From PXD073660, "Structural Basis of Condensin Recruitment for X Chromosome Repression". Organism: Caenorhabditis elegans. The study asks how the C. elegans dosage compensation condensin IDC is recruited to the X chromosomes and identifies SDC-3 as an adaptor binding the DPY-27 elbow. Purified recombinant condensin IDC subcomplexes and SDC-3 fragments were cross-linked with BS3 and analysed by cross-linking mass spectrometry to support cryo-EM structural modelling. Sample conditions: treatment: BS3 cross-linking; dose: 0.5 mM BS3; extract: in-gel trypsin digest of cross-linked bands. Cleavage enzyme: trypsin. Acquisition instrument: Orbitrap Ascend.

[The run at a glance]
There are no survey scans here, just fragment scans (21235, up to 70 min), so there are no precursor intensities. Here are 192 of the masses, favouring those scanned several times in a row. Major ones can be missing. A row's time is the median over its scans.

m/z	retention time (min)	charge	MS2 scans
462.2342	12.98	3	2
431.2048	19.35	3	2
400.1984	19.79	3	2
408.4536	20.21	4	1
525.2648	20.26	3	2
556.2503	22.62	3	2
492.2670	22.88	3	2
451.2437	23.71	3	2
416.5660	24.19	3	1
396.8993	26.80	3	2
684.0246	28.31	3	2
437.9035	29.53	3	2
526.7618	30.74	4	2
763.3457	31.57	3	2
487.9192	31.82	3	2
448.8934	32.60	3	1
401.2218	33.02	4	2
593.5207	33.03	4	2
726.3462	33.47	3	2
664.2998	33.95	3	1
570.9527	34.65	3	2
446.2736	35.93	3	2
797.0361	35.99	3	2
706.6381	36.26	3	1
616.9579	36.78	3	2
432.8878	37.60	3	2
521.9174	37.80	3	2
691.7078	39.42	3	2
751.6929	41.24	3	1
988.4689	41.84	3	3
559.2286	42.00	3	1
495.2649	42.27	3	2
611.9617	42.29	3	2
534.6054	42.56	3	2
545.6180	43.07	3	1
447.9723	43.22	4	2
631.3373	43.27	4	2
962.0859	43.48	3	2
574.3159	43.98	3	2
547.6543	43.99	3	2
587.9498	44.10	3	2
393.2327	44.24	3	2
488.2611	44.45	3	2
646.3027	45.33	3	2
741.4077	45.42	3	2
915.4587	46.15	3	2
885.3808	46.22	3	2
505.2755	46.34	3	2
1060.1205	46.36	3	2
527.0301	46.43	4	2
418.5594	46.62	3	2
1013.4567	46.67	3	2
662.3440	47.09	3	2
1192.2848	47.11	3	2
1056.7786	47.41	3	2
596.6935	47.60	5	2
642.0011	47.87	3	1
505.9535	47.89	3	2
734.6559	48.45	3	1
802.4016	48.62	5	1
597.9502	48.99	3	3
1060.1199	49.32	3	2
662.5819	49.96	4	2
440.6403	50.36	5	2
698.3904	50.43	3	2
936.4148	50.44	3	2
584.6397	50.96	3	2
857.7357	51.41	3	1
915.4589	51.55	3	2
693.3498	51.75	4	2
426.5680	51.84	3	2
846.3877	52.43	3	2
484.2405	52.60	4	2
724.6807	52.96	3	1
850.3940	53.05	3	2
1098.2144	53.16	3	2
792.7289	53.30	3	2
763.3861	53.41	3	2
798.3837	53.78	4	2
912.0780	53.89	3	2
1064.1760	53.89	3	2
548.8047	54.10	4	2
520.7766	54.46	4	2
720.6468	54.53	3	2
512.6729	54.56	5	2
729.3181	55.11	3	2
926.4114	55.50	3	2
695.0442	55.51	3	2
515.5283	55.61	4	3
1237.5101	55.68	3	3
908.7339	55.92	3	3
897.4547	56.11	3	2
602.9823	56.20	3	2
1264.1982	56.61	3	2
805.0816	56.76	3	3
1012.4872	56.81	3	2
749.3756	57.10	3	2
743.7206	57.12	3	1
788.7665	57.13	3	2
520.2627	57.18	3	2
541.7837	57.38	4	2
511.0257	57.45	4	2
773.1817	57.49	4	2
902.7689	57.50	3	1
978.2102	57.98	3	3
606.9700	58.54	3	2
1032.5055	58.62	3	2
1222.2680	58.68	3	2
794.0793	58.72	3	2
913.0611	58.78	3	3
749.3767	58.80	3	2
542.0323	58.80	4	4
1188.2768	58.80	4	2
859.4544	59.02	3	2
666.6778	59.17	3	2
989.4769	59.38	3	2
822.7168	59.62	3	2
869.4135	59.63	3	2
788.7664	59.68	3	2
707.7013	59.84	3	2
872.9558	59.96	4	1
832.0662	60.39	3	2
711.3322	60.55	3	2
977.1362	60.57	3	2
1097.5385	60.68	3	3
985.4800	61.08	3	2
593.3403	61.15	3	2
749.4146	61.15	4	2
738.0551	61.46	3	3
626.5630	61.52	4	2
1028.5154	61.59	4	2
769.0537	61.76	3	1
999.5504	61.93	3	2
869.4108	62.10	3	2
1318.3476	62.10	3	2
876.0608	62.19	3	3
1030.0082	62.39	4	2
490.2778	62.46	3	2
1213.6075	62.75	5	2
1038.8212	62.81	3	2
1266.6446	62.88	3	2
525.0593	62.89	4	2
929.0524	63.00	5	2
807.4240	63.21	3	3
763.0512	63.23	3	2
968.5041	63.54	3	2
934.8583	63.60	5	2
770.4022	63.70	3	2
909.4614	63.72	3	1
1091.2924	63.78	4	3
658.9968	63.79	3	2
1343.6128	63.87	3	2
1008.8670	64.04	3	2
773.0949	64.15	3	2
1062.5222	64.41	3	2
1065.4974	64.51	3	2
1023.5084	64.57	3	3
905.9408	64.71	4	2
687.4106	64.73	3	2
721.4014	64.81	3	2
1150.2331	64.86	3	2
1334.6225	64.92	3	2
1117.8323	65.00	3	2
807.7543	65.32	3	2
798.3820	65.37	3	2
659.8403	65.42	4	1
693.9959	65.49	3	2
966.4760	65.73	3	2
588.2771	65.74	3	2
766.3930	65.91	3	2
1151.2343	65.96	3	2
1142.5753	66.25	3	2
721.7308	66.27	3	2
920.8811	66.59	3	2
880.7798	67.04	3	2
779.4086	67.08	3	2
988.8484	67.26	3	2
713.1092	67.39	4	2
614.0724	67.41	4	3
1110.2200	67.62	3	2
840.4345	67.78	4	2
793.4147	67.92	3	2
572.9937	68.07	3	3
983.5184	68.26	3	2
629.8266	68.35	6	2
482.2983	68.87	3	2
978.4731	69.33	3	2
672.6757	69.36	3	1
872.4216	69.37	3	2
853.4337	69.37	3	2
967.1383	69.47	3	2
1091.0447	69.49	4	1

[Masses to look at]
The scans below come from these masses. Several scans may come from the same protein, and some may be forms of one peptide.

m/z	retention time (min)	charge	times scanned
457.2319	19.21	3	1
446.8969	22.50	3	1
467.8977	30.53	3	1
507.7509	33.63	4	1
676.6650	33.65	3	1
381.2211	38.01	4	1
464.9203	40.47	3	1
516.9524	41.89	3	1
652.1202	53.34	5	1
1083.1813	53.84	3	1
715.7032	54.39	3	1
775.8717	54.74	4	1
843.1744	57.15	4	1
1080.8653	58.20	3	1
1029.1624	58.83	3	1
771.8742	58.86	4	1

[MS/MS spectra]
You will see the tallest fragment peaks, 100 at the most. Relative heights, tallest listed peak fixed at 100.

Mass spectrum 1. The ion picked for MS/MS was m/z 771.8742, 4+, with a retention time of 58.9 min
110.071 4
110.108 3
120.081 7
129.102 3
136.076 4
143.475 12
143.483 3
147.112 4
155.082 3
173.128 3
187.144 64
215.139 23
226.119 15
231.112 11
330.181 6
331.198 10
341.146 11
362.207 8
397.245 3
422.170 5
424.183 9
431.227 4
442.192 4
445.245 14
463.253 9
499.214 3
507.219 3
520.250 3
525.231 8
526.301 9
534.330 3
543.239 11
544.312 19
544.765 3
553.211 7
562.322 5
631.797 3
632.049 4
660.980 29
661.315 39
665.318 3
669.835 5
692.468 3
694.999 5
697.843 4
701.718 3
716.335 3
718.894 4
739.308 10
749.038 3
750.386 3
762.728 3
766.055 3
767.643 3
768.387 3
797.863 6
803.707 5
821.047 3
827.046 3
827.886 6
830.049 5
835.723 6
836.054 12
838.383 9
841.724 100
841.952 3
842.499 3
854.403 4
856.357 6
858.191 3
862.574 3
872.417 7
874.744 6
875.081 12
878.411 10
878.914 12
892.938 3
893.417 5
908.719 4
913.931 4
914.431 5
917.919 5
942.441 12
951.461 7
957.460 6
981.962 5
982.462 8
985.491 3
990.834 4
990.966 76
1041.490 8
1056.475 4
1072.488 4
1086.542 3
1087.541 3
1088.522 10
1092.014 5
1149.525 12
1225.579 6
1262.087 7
Fragment annotation:
110.071 → imm(H)
120.081 → imm(F)
129.102 → y1-H2O
147.112 → y1
155.082 → internal PG
187.144 → a2
215.139 → b2
226.119 → internal PQ
341.146 → internal PQD
362.207 → b3
422.170 → y3
442.192 → internal PQDT
445.245 → b4-H2O
463.253 → b4
534.330 → a5
543.239 → internal PQDTT
544.312 → b5-H2O
544.765 → y9(2+)
553.211 → y4
562.322 → b5
660.980 → y18(3+)
661.315 → y18(3+) 13C
669.835 → y11(2+)
739.308 → y6
827.886 → y14(2+)
838.383 → y7
841.724 → y23(3+)
874.744 → y24(3+)
875.081 → y24(3+) 13C
878.411 → y15(2+)
878.914 → y15(2+) 13C
913.931 → y16(2+)
914.431 → y16(2+) 13C
942.441 → y17(2+)
951.461 → y8
957.460 → y26(3+)
981.962 → y18-H2O(2+)
982.462 → y18-NH3(2+)
985.491 → b9-H2O
990.966 → y18(2+)
1041.490 → y19(2+)
1086.542 → b10-H2O
1087.541 → b10-H2O 13C
1088.522 → y9
1092.014 → y20(2+)
1149.525 → y21(2+)
1225.579 → y10
1262.087 → y23(2+)
Hits: {"TIFTVPQDTTPGATSNDLHHLVSVMC[Carbamidomethyl]DK": "almost certain"}
From: Condensin complex subunit 1 (dpy-28, Q9U2M1)

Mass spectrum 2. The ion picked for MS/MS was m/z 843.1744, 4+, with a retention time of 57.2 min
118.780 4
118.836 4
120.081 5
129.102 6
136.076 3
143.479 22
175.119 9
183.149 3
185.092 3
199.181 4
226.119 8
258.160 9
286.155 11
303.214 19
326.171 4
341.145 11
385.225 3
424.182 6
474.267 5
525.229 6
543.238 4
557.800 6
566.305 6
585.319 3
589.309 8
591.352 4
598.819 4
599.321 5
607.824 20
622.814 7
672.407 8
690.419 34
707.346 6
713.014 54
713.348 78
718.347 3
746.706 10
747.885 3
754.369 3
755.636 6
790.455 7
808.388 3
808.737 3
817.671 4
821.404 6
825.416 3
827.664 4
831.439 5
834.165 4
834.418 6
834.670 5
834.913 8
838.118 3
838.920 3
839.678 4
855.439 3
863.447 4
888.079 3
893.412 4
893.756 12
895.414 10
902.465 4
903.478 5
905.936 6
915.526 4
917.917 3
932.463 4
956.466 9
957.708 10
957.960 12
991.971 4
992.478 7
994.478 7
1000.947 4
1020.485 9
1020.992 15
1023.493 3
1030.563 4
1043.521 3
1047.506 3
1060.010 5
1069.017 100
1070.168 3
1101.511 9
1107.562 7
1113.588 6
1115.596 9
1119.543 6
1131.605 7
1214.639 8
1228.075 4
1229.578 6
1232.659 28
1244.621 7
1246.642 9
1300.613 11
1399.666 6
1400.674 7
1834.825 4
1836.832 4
Fragment annotation:
120.081 → imm(F)
175.119 → y1
226.119 → internal PQ
303.214 → y2
341.145 → internal PQD
543.238 → internal PQDTT
557.800 → b10-NH3(2+)
566.305 → b10(2+)
591.352 → b5
607.824 → b11-H2O(2+)
622.814 → y10(2+)
672.407 → b6-H2O
690.419 → b6
713.014 → y19(3+)
713.348 → y19(3+) 13C
746.706 → y20(3+)
747.885 → y12(2+)
808.388 → y6
825.416 → b23(3+)
893.756 → y24(3+)
895.414 → y7
905.936 → y15(2+)
915.526 → b8
956.466 → y16(2+)
991.971 → y17(2+)
992.478 → y17(2+) 13C
994.478 → y8
1020.485 → y18(2+)
1020.992 → y18(2+) 13C
1030.563 → b9
1060.010 → y19-H2O(2+)
1069.017 → y19(2+)
1107.562 → y9
1113.588 → b10-H2O
1119.543 → y20(2+)
1131.605 → b10
1214.639 → b11-H2O
1232.659 → b11
1244.621 → y10
Hits: {"KTIFTVPQDTTPGATSNDLHHLVSVMC[Carbamidomethyl]DKR via the M+1 peak": "almost certain"}
From: Condensin complex subunit 1 (dpy-28, Q9U2M1)

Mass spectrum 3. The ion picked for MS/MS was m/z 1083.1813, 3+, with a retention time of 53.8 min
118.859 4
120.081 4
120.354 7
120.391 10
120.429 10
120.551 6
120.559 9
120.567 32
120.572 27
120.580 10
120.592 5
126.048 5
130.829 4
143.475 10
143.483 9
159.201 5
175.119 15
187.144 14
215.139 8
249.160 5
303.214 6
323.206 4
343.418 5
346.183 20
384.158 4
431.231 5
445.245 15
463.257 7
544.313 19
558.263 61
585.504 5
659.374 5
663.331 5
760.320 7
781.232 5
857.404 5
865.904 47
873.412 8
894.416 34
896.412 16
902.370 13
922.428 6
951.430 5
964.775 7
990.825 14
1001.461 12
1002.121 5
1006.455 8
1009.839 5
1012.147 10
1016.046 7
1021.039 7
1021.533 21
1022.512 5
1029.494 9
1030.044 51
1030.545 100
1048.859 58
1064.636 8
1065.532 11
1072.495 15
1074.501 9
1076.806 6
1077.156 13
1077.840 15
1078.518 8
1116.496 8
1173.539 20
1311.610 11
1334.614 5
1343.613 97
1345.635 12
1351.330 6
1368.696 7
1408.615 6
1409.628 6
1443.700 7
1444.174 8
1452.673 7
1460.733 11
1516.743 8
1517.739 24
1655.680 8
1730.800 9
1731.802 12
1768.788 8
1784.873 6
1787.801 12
Fragment annotation:
120.081 → imm(F)
175.119 → y1
187.144 → a2
215.139 → b2
303.214 → y2
445.245 → b4-H2O
463.257 → b4
544.313 → b5-H2O
659.374 → b6
865.904 → y14(2+)
902.370 → y7
951.430 → y16-NH3(2+)
1072.495 → y19(2+)
1173.539 → y21(2+)
1311.610 → y24-CH4SO(2+)
1334.614 → y24-H2O(2+)
1343.613 → y24(2+)
1517.739 → b15
1730.800 → y14
1731.802 → y14 13C
Hits: {"TIFTVPQDTTPGATSNDLHHLVSVM[Oxidation]C[Trioxidation]DKR": "less likely"}
From: Condensin complex subunit 1 (dpy-28, Q9U2M1), if the peptide is right

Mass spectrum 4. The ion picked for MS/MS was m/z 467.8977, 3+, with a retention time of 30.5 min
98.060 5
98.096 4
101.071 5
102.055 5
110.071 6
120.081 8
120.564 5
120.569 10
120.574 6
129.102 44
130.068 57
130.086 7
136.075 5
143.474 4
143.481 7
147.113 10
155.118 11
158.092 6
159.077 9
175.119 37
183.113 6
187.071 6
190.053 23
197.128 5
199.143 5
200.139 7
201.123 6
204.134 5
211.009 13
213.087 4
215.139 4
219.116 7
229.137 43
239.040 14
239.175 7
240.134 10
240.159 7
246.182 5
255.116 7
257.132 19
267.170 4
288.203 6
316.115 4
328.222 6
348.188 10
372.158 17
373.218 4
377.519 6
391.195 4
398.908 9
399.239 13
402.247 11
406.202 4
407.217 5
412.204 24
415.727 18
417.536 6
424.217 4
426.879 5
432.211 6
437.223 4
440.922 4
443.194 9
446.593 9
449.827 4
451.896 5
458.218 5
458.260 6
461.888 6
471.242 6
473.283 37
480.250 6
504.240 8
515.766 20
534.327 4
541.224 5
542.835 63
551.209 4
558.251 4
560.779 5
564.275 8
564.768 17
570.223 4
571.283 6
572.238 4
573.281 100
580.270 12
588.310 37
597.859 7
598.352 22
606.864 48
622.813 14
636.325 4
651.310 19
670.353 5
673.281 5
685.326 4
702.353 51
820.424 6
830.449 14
Fragment annotation:
102.055 → imm(E)
130.068 → a1
158.092 → y1-NH3
159.077 → internal DA-CO
175.119 → y1
187.071 → internal DA
229.137 → a2
257.132 → b2
288.203 → y2
316.115 → internal DAE
372.158 → b3
402.247 → y3
407.217 → y7-NH3(2+)
415.727 → y7(2+)
443.194 → b4
471.242 → y8-H2O(2+)
473.283 → y4
480.250 → y8(2+)
515.766 → y9(2+)
564.275 → y10-H2O(2+)
564.768 → y10-NH3(2+)
571.283 → y5-NH3
572.238 → b5
573.281 → y10(2+)
588.310 → y5
622.813 → y11(2+)
685.326 → y6-NH3
702.353 → y6
830.449 → y7
Hits: {"[Delta:H(2)C(2)]-MVDAEKNDANIR": "highly likely"}
From: Condensin complex subunit 1 (dpy-28, Q9U2M1)

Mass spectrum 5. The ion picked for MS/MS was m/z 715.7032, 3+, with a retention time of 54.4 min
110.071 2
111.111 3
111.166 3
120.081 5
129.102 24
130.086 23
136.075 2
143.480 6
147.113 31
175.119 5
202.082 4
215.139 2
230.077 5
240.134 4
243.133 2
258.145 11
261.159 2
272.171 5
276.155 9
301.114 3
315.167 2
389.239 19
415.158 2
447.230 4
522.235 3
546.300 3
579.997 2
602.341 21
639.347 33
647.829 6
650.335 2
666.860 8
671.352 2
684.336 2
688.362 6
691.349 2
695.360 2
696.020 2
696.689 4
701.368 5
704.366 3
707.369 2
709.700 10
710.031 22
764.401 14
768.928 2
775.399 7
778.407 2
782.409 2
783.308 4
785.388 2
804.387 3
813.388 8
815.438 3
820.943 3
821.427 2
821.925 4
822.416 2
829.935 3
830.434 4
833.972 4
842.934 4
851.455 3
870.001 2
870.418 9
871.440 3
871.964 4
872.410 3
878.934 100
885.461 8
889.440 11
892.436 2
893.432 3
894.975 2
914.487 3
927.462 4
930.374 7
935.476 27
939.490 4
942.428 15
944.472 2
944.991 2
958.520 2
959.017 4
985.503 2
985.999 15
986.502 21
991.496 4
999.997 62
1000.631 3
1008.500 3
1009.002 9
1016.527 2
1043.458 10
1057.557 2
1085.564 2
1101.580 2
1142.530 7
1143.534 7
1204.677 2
Fragment annotation:
120.081 → imm(F)
129.102 → y1-H2O
130.086 → y1-NH3
147.113 → y1
202.082 → a2
215.139 → internal LE-CO
230.077 → b2
243.133 → internal LE
258.145 → y2-H2O
261.159 → internal FL
276.155 → y2
301.114 → b3
389.239 → y3
415.158 → b4
602.341 → y10(2+)
639.347 → y16(3+)
647.829 → b11(2+)
666.860 → y11(2+)
684.336 → b6
709.700 → parent-H2O(3+)
710.031 → parent-NH3(3+)
785.388 → a7
813.388 → b7
821.427 → b14(2+)
821.925 → b14(2+) 13C
851.455 → y7
870.418 → b15-NH3(2+)
878.934 → b15(2+)
914.487 → y15-NH3(2+)
935.476 → b16(2+)
942.428 → b8
958.520 → y16(2+)
959.017 → y16(2+) 13C
999.997 → b17(2+)
Hits: {"NDANIREEPVRFLSDLEK": "almost certain"}
From: Condensin complex subunit 1 (dpy-28, Q9U2M1)

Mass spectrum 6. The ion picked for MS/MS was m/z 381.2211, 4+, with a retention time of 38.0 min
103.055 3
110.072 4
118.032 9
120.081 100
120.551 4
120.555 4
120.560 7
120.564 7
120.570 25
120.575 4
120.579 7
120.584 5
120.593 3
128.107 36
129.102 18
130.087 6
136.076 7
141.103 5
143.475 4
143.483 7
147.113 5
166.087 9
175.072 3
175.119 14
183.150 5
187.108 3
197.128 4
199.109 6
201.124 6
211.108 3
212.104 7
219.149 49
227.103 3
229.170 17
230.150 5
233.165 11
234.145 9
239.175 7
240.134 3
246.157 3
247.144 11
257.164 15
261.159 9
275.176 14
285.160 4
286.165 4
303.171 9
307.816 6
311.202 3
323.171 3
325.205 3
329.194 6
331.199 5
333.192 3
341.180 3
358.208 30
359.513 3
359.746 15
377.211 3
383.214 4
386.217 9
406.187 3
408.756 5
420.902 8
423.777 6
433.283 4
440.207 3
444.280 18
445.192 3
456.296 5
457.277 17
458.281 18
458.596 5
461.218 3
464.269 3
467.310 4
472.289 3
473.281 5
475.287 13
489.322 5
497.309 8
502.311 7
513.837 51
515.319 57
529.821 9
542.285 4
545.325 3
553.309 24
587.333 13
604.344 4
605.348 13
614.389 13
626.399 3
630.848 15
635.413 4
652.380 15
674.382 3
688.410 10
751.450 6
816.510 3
Fragment annotation:
120.081 → imm(F)
129.102 → y1-H2O
130.087 → y1-NH3
147.113 → y1
233.165 → a2
261.159 → b2
408.756 → y7(2+)
420.902 → y11(3+)
445.192 → internal SDLE
458.596 → y12(3+)
464.269 → y8-H2O(2+)
473.281 → y8(2+)
502.311 → y4
529.821 → y9(2+)
587.333 → y10(2+)
630.848 → y11(2+)
688.410 → y6
816.510 → y7
Hits: {"FLSDLEKSVAQRK via the M+1 peak": "highly likely"}
From: Condensin complex subunit 1 (dpy-28, Q9U2M1)

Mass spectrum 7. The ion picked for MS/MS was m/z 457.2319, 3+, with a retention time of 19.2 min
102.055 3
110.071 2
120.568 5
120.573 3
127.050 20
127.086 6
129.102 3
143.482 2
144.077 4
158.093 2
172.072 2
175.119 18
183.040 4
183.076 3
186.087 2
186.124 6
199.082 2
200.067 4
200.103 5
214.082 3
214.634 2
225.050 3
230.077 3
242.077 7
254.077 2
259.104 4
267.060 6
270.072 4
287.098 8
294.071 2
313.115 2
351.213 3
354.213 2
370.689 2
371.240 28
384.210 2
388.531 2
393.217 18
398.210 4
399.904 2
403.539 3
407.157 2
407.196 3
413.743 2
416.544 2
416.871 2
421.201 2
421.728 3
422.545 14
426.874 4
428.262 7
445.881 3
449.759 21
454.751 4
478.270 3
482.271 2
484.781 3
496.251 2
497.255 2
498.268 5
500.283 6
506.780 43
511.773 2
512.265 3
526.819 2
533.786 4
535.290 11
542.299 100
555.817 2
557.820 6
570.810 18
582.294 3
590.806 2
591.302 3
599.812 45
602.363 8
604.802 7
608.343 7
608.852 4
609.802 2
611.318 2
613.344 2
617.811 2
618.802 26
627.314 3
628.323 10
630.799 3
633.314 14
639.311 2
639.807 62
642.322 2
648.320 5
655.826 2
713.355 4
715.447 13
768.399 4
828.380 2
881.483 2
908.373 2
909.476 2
Fragment annotation:
102.055 → imm(E)
144.077 → a1
158.093 → y1-NH3
172.072 → b1
175.119 → y1
186.087 → internal AN
186.124 → y3(2+)
259.104 → a2
270.072 → b2-NH3
287.098 → b2
354.213 → y3-NH3
371.240 → y3
384.210 → y6-H2O(2+)
393.217 → y6(2+)
449.759 → y7(2+)
482.271 → y4-H2O
498.268 → y8-NH3(2+)
500.283 → y4
506.780 → y8(2+)
533.786 → y9-NH3(2+)
542.299 → y9(2+)
590.806 → y10-H2O(2+)
591.302 → y10-NH3(2+)
599.812 → y10(2+)
611.318 → y5-H2O
768.399 → y6-NH3
881.483 → y7-NH3
Hits: {"[Carbamidomethyl]-NDANIREEPVR": "more likely than not", "ND[Carbamidomethyl]ANIREEPVR": "less likely"}
From: Condensin complex subunit 1 (dpy-28, Q9U2M1), if the peptide is right

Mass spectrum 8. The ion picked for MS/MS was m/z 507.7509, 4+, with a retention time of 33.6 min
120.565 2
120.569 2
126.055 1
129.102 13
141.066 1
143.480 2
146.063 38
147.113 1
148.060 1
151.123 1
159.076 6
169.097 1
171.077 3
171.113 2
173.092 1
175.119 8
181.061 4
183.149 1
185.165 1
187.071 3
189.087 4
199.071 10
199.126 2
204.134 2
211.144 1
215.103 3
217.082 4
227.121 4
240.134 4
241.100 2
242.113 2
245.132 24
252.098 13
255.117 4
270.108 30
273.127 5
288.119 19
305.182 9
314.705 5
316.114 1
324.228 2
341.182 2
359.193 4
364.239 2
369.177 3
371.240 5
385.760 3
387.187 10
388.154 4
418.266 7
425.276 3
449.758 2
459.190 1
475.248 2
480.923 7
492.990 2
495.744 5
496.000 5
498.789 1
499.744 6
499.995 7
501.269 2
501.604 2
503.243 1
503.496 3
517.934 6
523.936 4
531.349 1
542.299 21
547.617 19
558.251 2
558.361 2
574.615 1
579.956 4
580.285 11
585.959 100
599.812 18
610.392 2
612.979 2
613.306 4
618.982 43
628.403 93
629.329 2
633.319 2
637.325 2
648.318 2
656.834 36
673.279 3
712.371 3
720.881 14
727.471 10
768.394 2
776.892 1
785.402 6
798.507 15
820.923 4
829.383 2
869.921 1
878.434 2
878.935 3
Fragment annotation:
146.063 → a1
159.076 → internal DA-CO
175.119 → y1
187.071 → internal DA
215.103 → internal VD
245.132 → a2
255.117 → b2-H2O
273.127 → b2
316.114 → internal DAE
371.240 → y3
388.154 → b3
449.758 → y7(2+)
459.190 → b4
480.923 → y12(3+)
503.243 → parent-H2O(4+)
503.496 → parent-NH3(4+)
523.936 → y13(3+)
542.299 → y9(2+)
547.617 → y14(3+)
585.959 → y15(3+)
599.812 → y10(2+)
618.982 → y16(3+)
629.329 → y5
648.318 → y11-NH3(2+)
656.834 → y11(2+)
712.371 → y12-NH3(2+)
720.881 → y12(2+)
768.394 → y6-NH3
776.892 → y13-NH3(2+)
785.402 → y13(2+)
820.923 → y14(2+)
829.383 → b14(2+)
869.921 → y15-NH3(2+)
878.434 → y15(2+)
878.935 → y15(2+) 13C
Hits: {"[Acetyl]-MVDAEKNDANIREEPVR": "more likely than not"}
From: Condensin complex subunit 1 (dpy-28, Q9U2M1), if the peptide is right

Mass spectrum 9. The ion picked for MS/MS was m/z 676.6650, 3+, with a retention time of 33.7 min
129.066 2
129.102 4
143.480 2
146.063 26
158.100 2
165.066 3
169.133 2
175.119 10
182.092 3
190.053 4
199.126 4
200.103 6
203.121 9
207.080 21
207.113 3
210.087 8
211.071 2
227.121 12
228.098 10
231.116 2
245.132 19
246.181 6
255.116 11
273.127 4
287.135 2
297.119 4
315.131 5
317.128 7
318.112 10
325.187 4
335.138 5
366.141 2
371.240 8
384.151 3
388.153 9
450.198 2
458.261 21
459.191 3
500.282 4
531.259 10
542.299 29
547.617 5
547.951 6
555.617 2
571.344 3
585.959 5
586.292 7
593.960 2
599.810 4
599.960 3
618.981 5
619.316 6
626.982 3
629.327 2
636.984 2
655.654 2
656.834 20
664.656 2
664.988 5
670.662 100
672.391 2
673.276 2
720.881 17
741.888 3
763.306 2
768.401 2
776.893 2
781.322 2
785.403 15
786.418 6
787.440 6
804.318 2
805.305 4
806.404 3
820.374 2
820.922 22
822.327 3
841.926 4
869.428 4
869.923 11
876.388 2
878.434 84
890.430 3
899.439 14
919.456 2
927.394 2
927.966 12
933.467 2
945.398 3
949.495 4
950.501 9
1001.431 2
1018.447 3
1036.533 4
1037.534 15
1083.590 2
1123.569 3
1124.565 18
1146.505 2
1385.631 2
Fragment annotation:
146.063 → a1
175.119 → y1
245.132 → a2
255.116 → b2-H2O
273.127 → b2
371.240 → y3
388.153 → b3
459.191 → b4
500.282 → y4
542.299 → y9(2+)
547.617 → y14(3+)
547.951 → y14(3+) 13C
585.959 → y15(3+)
586.292 → y15(3+) 13C
599.810 → y10(2+)
618.981 → y16(3+)
619.316 → y16(3+) 13C
629.327 → y5
656.834 → y11(2+)
670.662 → parent-H2O(3+)
720.881 → y12(2+)
768.401 → y6-NH3
776.893 → y13-NH3(2+)
785.403 → y13(2+)
820.374 → b14-H2O(2+)
820.922 → y14(2+)
869.428 → y15-H2O(2+)
869.923 → y15-NH3(2+)
878.434 → y15(2+)
919.456 → y16-NH3(2+)
927.394 → b8-H2O
927.966 → y16(2+)
945.398 → b8
1083.590 → y9
Hits: {"[Delta:H(2)C(2)]-M[Oxidation]VDAEKNDANIREEPVR": "highly likely"}
From: Condensin complex subunit 1 (dpy-28, Q9U2M1)

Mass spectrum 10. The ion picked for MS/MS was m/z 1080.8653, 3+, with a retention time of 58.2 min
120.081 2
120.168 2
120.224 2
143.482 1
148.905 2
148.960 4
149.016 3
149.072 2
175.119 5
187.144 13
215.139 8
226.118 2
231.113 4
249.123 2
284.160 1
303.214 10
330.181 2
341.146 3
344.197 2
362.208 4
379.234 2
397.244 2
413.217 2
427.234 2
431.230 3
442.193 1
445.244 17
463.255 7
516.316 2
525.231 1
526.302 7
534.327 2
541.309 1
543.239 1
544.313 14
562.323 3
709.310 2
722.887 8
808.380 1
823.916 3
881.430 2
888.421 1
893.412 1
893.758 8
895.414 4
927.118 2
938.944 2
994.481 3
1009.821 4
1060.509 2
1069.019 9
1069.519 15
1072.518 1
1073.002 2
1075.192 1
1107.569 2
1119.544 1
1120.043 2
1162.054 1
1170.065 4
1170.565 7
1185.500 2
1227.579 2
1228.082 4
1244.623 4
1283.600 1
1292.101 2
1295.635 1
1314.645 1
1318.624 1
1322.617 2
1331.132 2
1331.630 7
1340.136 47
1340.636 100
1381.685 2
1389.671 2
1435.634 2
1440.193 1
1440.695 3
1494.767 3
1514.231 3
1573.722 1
Relative to scan 1, the neutral mass is about 156.11 Da heavier. Recurring here: that scan's b2, b3, b4 and b5. Moved by the same mass: scan 1's y1 to 303.214 (y2 here), y4 to 709.310 (y5 here), y6 to 895.414 (y7 here), y7 to 994.481 (y8 here), y8 to 1107.569 (y9 here).
Fragment annotation:
120.081 → imm(F)
175.119 → y1
187.144 → a2
215.139 → b2
226.118 → internal PQ
231.113 → internal FT-H2O
249.123 → internal FT
303.214 → y2
341.146 → internal PQD
344.197 → b3-H2O
362.208 → b3
442.193 → internal PQDT
445.244 → b4-H2O
463.255 → b4
534.327 → a5
543.239 → internal PQDTT
544.313 → b5-H2O
562.323 → b5
709.310 → y5
808.380 → y6
895.414 → y7
994.481 → y8
1060.509 → y19-NH3(2+)
1069.019 → y19(2+)
1069.519 → y19(2+) 13C
1075.192 → parent-NH3(3+)
1107.569 → y9
1119.544 → y20(2+)
1120.043 → y20(2+) 13C
1170.065 → y21(2+)
1170.565 → y21(2+) 13C
1227.579 → y22(2+)
1228.082 → y22(2+) 13C
1244.623 → y10
1331.132 → y24-H2O(2+)
1331.630 → y24-NH3(2+)
1340.136 → y24(2+)
1340.636 → y24(2+) 13C
1381.685 → y11
1389.671 → y25(2+)
1440.193 → y26(2+)
1440.695 → y26(2+) 13C
1494.767 → y12
Hits: {"TIFTVPQDTTPGATSNDLHHLVSVMC[Carbamidomethyl]DKR": "almost certain"}
From: Condensin complex subunit 1 (dpy-28, Q9U2M1)

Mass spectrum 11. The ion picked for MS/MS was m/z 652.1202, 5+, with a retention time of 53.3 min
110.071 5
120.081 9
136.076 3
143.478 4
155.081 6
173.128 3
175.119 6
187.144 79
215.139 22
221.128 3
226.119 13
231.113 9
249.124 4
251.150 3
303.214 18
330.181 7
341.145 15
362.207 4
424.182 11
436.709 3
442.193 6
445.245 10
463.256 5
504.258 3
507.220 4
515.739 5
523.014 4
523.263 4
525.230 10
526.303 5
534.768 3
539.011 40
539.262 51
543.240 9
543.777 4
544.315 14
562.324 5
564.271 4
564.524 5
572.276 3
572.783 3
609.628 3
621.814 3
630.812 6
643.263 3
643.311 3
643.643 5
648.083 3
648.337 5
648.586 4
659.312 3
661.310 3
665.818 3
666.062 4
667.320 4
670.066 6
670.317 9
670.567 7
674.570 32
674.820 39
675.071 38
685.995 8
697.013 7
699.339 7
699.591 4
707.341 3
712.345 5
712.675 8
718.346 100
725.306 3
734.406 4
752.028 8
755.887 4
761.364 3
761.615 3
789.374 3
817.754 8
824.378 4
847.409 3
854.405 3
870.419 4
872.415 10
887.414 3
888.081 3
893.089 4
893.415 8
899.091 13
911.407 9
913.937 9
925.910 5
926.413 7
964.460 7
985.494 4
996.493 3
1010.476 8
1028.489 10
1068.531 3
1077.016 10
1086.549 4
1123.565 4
Compared with scan 10, the neutral mass is about 15.99 Da heavier. Recurring here: scan 10's b2, b3, b4, b5, y1 and y2. Shifted by that mass: scan 10's y5 to 725.306, y6 to 824.378, y7 to 911.407, y8 to 1010.476, y9 to 1123.565.
Fragment annotation:
110.071 → imm(H)
120.081 → imm(F)
155.081 → internal PG
175.119 → y1
187.144 → a2
215.139 → b2
221.128 → internal FT-CO
226.119 → internal PQ
231.113 → internal FT-H2O
249.124 → internal FT
251.150 → internal LH
303.214 → y2
341.145 → internal PQD
362.207 → b3
442.193 → internal PQDT
445.245 → b4-H2O
463.256 → b4
504.258 → y12(3+)
543.240 → internal PQDTT
544.315 → b5-H2O
562.324 → b5
609.628 → y15(3+)
621.814 → y10-H2O(2+)
630.812 → y10(2+)
643.311 → y16(3+)
643.643 → y16(3+) 13C
661.310 → y5-CH4SO
685.995 → y18(3+)
699.339 → y11(2+)
718.346 → y19(3+)
725.306 → y5
752.028 → y20(3+)
755.887 → y12(2+)
824.378 → y6
847.409 → y7-CH4SO
870.419 → y14(2+)
899.091 → y24(3+)
911.407 → y7
913.937 → y15(2+)
964.460 → y16(2+)
985.494 → b9-H2O
996.493 → y18-CH4SO(2+)
1010.476 → y8
1028.489 → y18(2+)
1077.016 → y19(2+)
1086.549 → b10-H2O
1123.565 → y9
Hits: {"TIFTVPQDTTPGATSNDLHHLVSVM[Oxidation]C[Carbamidomethyl]DKR": "almost certain"}
From: Condensin complex subunit 1 (dpy-28, Q9U2M1)

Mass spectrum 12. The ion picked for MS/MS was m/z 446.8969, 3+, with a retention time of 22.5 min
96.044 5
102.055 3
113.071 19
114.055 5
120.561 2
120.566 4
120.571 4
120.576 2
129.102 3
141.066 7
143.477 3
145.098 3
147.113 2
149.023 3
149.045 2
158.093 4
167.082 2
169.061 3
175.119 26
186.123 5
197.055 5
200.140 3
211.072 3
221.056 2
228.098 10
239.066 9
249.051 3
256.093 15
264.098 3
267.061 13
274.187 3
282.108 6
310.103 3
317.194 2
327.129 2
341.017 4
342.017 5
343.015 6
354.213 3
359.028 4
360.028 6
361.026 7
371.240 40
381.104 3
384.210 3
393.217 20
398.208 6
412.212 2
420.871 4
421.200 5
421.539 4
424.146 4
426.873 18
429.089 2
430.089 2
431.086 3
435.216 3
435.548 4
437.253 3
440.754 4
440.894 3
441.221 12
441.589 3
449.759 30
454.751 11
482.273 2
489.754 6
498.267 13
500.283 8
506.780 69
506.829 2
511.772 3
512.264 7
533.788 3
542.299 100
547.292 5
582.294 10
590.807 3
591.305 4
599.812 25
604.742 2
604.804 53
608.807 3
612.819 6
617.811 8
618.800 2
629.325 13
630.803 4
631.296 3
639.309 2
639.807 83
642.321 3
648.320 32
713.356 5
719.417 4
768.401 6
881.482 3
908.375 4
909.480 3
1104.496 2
Relative to scan 9, the neutral mass is about 689.30 Da lighter. Shared peaks include that scan's y1, y3, y4, y5, y9(2+) and y10(2+). Shifted by that mass: scan 9's b8 to 256.093 (b2 here).
Fragment annotation:
102.055 → imm(E)
113.071 → a1
141.066 → b1
158.093 → y1-NH3
175.119 → y1
186.123 → y3(2+)
228.098 → a2
239.066 → b2-NH3
256.093 → b2
274.187 → y2
310.103 → b3-NH3
327.129 → b3
354.213 → y3-NH3
371.240 → y3
384.210 → y6-H2O(2+)
393.217 → y6(2+)
424.146 → b4-NH3
440.754 → y7-H2O(2+)
440.894 → parent-H2O(3+)
441.221 → parent-NH3(3+)
449.759 → y7(2+)
482.273 → y4-H2O
498.267 → y8-NH3(2+)
500.283 → y4
506.780 → y8(2+)
533.788 → y9-NH3(2+)
542.299 → y9(2+)
590.807 → y10-H2O(2+)
599.812 → y10(2+)
629.325 → y5
768.401 → y6-NH3
881.482 → y7-NH3
Hits: {"[Delta:H(2)C(2)]-NDANIREEPVR": "more likely than not"}
From: Condensin complex subunit 1 (dpy-28, Q9U2M1), if the peptide is right

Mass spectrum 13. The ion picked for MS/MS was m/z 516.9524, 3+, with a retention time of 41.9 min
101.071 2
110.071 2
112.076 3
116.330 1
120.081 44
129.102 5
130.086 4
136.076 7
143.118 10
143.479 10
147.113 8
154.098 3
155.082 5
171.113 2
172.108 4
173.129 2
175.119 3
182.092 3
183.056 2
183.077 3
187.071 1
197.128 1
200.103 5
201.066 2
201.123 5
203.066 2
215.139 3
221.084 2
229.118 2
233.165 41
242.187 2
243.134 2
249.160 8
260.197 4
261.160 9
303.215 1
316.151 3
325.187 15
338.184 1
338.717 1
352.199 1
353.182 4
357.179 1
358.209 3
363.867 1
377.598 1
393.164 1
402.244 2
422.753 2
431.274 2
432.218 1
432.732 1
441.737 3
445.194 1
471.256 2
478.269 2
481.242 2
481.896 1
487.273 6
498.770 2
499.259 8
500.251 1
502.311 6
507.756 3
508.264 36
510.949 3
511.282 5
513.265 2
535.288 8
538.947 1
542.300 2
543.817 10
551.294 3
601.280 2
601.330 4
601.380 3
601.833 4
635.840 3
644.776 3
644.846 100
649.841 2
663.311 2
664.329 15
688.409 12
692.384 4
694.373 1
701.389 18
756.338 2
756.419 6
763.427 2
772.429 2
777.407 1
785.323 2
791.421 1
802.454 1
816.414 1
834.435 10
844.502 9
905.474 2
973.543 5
Fragment annotation:
101.071 → imm(Q)
120.081 → imm(F)
129.102 → y1-H2O
130.086 → y1-NH3
143.118 → internal VA-CO
147.113 → y1
171.113 → internal VA
172.108 → internal AQ-CO
173.129 → internal LS-CO
200.103 → internal AQ
201.123 → internal LS
203.066 → internal SD
215.139 → internal LE-CO
229.118 → internal DL
233.165 → a2
243.134 → internal LE
261.160 → b2
303.215 → y2
316.151 → internal LSD
422.753 → y7(2+)
431.274 → y3
445.194 → internal SDLE
478.269 → y8-H2O(2+)
487.273 → y8(2+)
502.311 → y4
510.949 → parent-H2O(3+)
511.282 → parent-H2O(3+) 13C
543.817 → y9(2+)
601.330 → y10(2+)
601.380 → y5
601.833 → y10(2+) 13C
635.840 → y11-H2O(2+)
644.846 → y11(2+)
688.409 → y6
692.384 → y12-H2O(2+)
701.389 → y12(2+)
844.502 → y7
973.543 → y8
Hits: {"FLSDLEK[Formyl]SVAQRK": "highly likely"}
From: Condensin complex subunit 1 (dpy-28, Q9U2M1)

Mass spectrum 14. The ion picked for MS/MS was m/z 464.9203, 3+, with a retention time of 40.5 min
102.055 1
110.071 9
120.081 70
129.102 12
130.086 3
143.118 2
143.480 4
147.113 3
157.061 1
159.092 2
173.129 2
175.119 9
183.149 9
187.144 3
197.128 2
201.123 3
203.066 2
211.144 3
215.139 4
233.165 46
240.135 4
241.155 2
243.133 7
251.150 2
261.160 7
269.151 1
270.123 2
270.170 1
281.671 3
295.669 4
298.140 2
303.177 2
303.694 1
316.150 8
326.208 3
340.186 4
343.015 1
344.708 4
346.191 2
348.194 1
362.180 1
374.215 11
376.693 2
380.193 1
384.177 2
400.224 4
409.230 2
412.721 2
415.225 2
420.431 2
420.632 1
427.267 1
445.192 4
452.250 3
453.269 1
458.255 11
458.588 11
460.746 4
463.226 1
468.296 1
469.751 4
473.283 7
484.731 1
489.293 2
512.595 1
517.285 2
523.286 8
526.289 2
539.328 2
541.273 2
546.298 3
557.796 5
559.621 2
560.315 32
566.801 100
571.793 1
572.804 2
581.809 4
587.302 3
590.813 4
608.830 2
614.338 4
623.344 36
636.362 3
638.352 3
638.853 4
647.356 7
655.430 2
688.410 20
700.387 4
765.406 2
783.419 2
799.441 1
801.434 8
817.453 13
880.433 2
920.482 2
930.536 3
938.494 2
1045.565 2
Compared with scan 13, this peptide measures about 156.10 Da lighter. The peaks in common include that scan's b2. Moved by the same mass, divided by the ion's charge: that scan's y7 to 688.410 (y6 here), y7(2+) to 344.708 (y6(2+) here), y8 to 817.453 (y7 here), y8(2+) to 409.230 (y7(2+) here), y10(2+) to 523.286 (y9(2+) here).
Fragment annotation:
102.055 → imm(E)
120.081 → imm(F)
173.129 → internal LS-CO
175.119 → y1
201.123 → internal LS
203.066 → internal SD
215.139 → internal LE-CO
233.165 → a2
243.133 → internal LE
261.160 → b2
298.140 → internal LSD-H2O
303.177 → y2
316.150 → internal LSD
344.708 → y6(2+)
348.194 → b3
374.215 → y3
400.224 → y7-H2O(2+)
409.230 → y7(2+)
445.192 → internal SDLE
473.283 → y4
523.286 → y9(2+)
557.796 → y10-H2O(2+)
560.315 → y5
566.801 → y10(2+)
614.338 → y11-H2O(2+)
623.344 → y11(2+)
688.410 → y6
799.441 → y7-H2O
817.453 → y7
930.536 → y8
1045.565 → y9
Hits: {"FLSDLEKSVAQR": "almost certain"}
From: Condensin complex subunit 1 (dpy-28, Q9U2M1)

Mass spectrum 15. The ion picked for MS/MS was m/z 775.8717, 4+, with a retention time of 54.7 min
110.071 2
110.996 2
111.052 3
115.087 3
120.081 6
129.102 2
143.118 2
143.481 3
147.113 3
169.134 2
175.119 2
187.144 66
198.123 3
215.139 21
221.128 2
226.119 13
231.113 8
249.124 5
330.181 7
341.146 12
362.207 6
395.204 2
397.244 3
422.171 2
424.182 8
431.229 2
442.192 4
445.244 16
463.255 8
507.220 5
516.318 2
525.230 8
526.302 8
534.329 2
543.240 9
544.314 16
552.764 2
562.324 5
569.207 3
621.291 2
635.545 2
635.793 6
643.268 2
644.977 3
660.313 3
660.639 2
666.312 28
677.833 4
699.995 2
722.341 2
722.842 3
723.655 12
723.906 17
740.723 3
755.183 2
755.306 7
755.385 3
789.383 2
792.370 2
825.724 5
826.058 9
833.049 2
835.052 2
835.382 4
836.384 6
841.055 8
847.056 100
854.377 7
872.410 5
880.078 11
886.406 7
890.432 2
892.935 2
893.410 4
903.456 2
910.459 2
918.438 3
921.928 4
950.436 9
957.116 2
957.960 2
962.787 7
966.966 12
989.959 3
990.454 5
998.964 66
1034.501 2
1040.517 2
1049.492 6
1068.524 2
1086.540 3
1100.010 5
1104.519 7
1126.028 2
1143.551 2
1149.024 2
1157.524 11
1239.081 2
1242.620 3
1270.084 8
Compared with scan 1, the neutral mass is about 15.99 Da heavier. The peaks in common include that scan's b2, b3, b4, b5, y1 and y3. Shifted by that mass, divided by the ion's charge: scan 1's y4 to 569.207, y6 to 755.306, y7 to 854.377, y9 to 1104.519, y9(2+) to 552.764.
Fragment annotation:
110.071 → imm(H)
120.081 → imm(F)
129.102 → y1-H2O
147.113 → y1
187.144 → a2
198.123 → internal PQ-CO
215.139 → b2
221.128 → internal FT-CO
226.119 → internal PQ
231.113 → internal FT-H2O
249.124 → internal FT
341.146 → internal PQD
362.207 → b3
422.171 → y3
442.192 → internal PQDT
445.244 → b4-H2O
463.255 → b4
534.329 → a5
543.240 → internal PQDTT
544.314 → b5-H2O
552.764 → y9(2+)
562.324 → b5
569.207 → y4
621.291 → y10(2+)
666.312 → y18(3+)
677.833 → y11(2+)
699.995 → y19(3+)
722.341 → y26(4+)
755.306 → y6
792.370 → y13(2+)
847.056 → y23(3+)
854.377 → y7
880.078 → y24(3+)
886.406 → y15(2+)
903.456 → y8-CH4SO
918.438 → y17-CH4SO(2+)
921.928 → y16(2+)
950.436 → y17(2+)
962.787 → y26(3+)
966.966 → y18-CH4SO(2+)
989.959 → y18-H2O(2+)
990.454 → y18-H2O(2+) 13C
998.964 → y18(2+)
1040.517 → y9-CH4SO
1049.492 → y19(2+)
1086.540 → b10-H2O
1100.010 → y20(2+)
1104.519 → y9
1157.524 → y21(2+)
1270.084 → y23(2+)
Hits: {"TIFTVPQDTTPGATSNDLHHLVSVM[Oxidation]C[Carbamidomethyl]DK": "almost certain"}
From: Condensin complex subunit 1 (dpy-28, Q9U2M1)

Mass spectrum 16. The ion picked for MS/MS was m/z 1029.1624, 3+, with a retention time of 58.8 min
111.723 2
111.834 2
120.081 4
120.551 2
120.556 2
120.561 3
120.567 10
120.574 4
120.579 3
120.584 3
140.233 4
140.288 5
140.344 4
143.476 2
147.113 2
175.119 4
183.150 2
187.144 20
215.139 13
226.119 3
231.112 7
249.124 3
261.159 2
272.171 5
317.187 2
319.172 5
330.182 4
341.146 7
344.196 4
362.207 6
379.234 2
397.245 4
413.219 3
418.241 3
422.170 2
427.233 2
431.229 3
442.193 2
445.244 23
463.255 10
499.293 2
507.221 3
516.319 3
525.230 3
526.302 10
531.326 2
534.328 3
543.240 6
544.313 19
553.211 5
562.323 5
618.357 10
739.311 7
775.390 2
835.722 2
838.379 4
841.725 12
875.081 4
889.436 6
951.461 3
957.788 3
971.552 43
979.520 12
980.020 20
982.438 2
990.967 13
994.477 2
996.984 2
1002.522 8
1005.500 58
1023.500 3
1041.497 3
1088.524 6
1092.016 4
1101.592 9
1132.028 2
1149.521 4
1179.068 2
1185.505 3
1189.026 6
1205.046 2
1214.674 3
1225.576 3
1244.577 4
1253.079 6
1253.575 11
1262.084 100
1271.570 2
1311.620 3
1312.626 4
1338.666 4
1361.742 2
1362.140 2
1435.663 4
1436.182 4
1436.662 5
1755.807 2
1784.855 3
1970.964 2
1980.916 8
Fragment annotation:
120.081 → imm(F)
147.113 → y1
187.144 → a2
215.139 → b2
226.119 → internal PQ
231.112 → internal FT-H2O
249.124 → internal FT
261.159 → internal IF
341.146 → internal PQD
344.196 → b3-H2O
362.207 → b3
422.170 → y3
442.193 → internal PQDT
445.244 → b4-H2O
463.255 → b4
534.328 → a5
543.240 → internal PQDTT
544.313 → b5-H2O
553.211 → y4
562.323 → b5
739.311 → y6
838.379 → y7
951.461 → y8
990.967 → y18(2+)
1041.497 → y19(2+)
1088.524 → y9
1092.016 → y20(2+)
1149.521 → y21(2+)
1205.046 → y22-NH3(2+)
1225.576 → y10
1253.079 → y23-H2O(2+)
1253.575 → y23-NH3(2+)
1262.084 → y23(2+)
1311.620 → y24(2+)
1338.666 → y11
1362.140 → y25(2+)
1435.663 → y26(2+)
1436.662 → y12-NH3
1755.807 → y15
1980.916 → y18
Hits: {"TIFTVPQDTTPGATSNDLHHLVSVMC[Carbamidomethyl]DK via the M+1 peak": "almost certain"}
From: Condensin complex subunit 1 (dpy-28, Q9U2M1)

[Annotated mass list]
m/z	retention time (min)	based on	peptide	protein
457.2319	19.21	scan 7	[Carbamidomethyl]-NDANIREEPVR (uncertain)	dpy-28, if the peptide is right
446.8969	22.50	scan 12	[Delta:H(2)C(2)]-NDANIREEPVR (uncertain)	dpy-28, if the peptide is right
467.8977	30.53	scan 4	[Delta:H(2)C(2)]-MVDAEKNDANIR	dpy-28
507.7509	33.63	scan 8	[Acetyl]-MVDAEKNDANIREEPVR (uncertain)	dpy-28, if the peptide is right
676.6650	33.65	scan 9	[Delta:H(2)C(2)]-M[Oxidation]VDAEKNDANIREEPVR	dpy-28
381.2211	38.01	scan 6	FLSDLEKSVAQRK via the M+1 peak	dpy-28
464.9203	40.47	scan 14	FLSDLEKSVAQR	dpy-28
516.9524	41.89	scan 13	FLSDLEK[Formyl]SVAQRK	dpy-28
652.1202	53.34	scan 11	TIFTVPQDTTPGATSNDLHHLVSVM[Oxidation]C[Carbamidomethyl]DKR	dpy-28
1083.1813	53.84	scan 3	TIFTVPQDTTPGATSNDLHHLVSVM[Oxidation]C[Trioxidation]DKR (only a guess)	dpy-28, if the peptide is right
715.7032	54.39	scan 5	NDANIREEPVRFLSDLEK	dpy-28
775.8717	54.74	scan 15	TIFTVPQDTTPGATSNDLHHLVSVM[Oxidation]C[Carbamidomethyl]DK	dpy-28
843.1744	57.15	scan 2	KTIFTVPQDTTPGATSNDLHHLVSVMC[Carbamidomethyl]DKR via the M+1 peak	dpy-28
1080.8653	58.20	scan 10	TIFTVPQDTTPGATSNDLHHLVSVMC[Carbamidomethyl]DKR	dpy-28
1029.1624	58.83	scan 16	TIFTVPQDTTPGATSNDLHHLVSVMC[Carbamidomethyl]DK via the M+1 peak	dpy-28
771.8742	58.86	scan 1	TIFTVPQDTTPGATSNDLHHLVSVMC[Carbamidomethyl]DK	dpy-28

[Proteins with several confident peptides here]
- Scans 1, 2, 4, 5, 6, 9, 10, 11, 13, 14, 15 and 16: 8 peptides of Condensin complex subunit 1 (dpy-28, Q9U2M1). These scans cover residues 1055-1113 of its 1499 residues. Scans 3, 7, 8 and 12 may belong here too.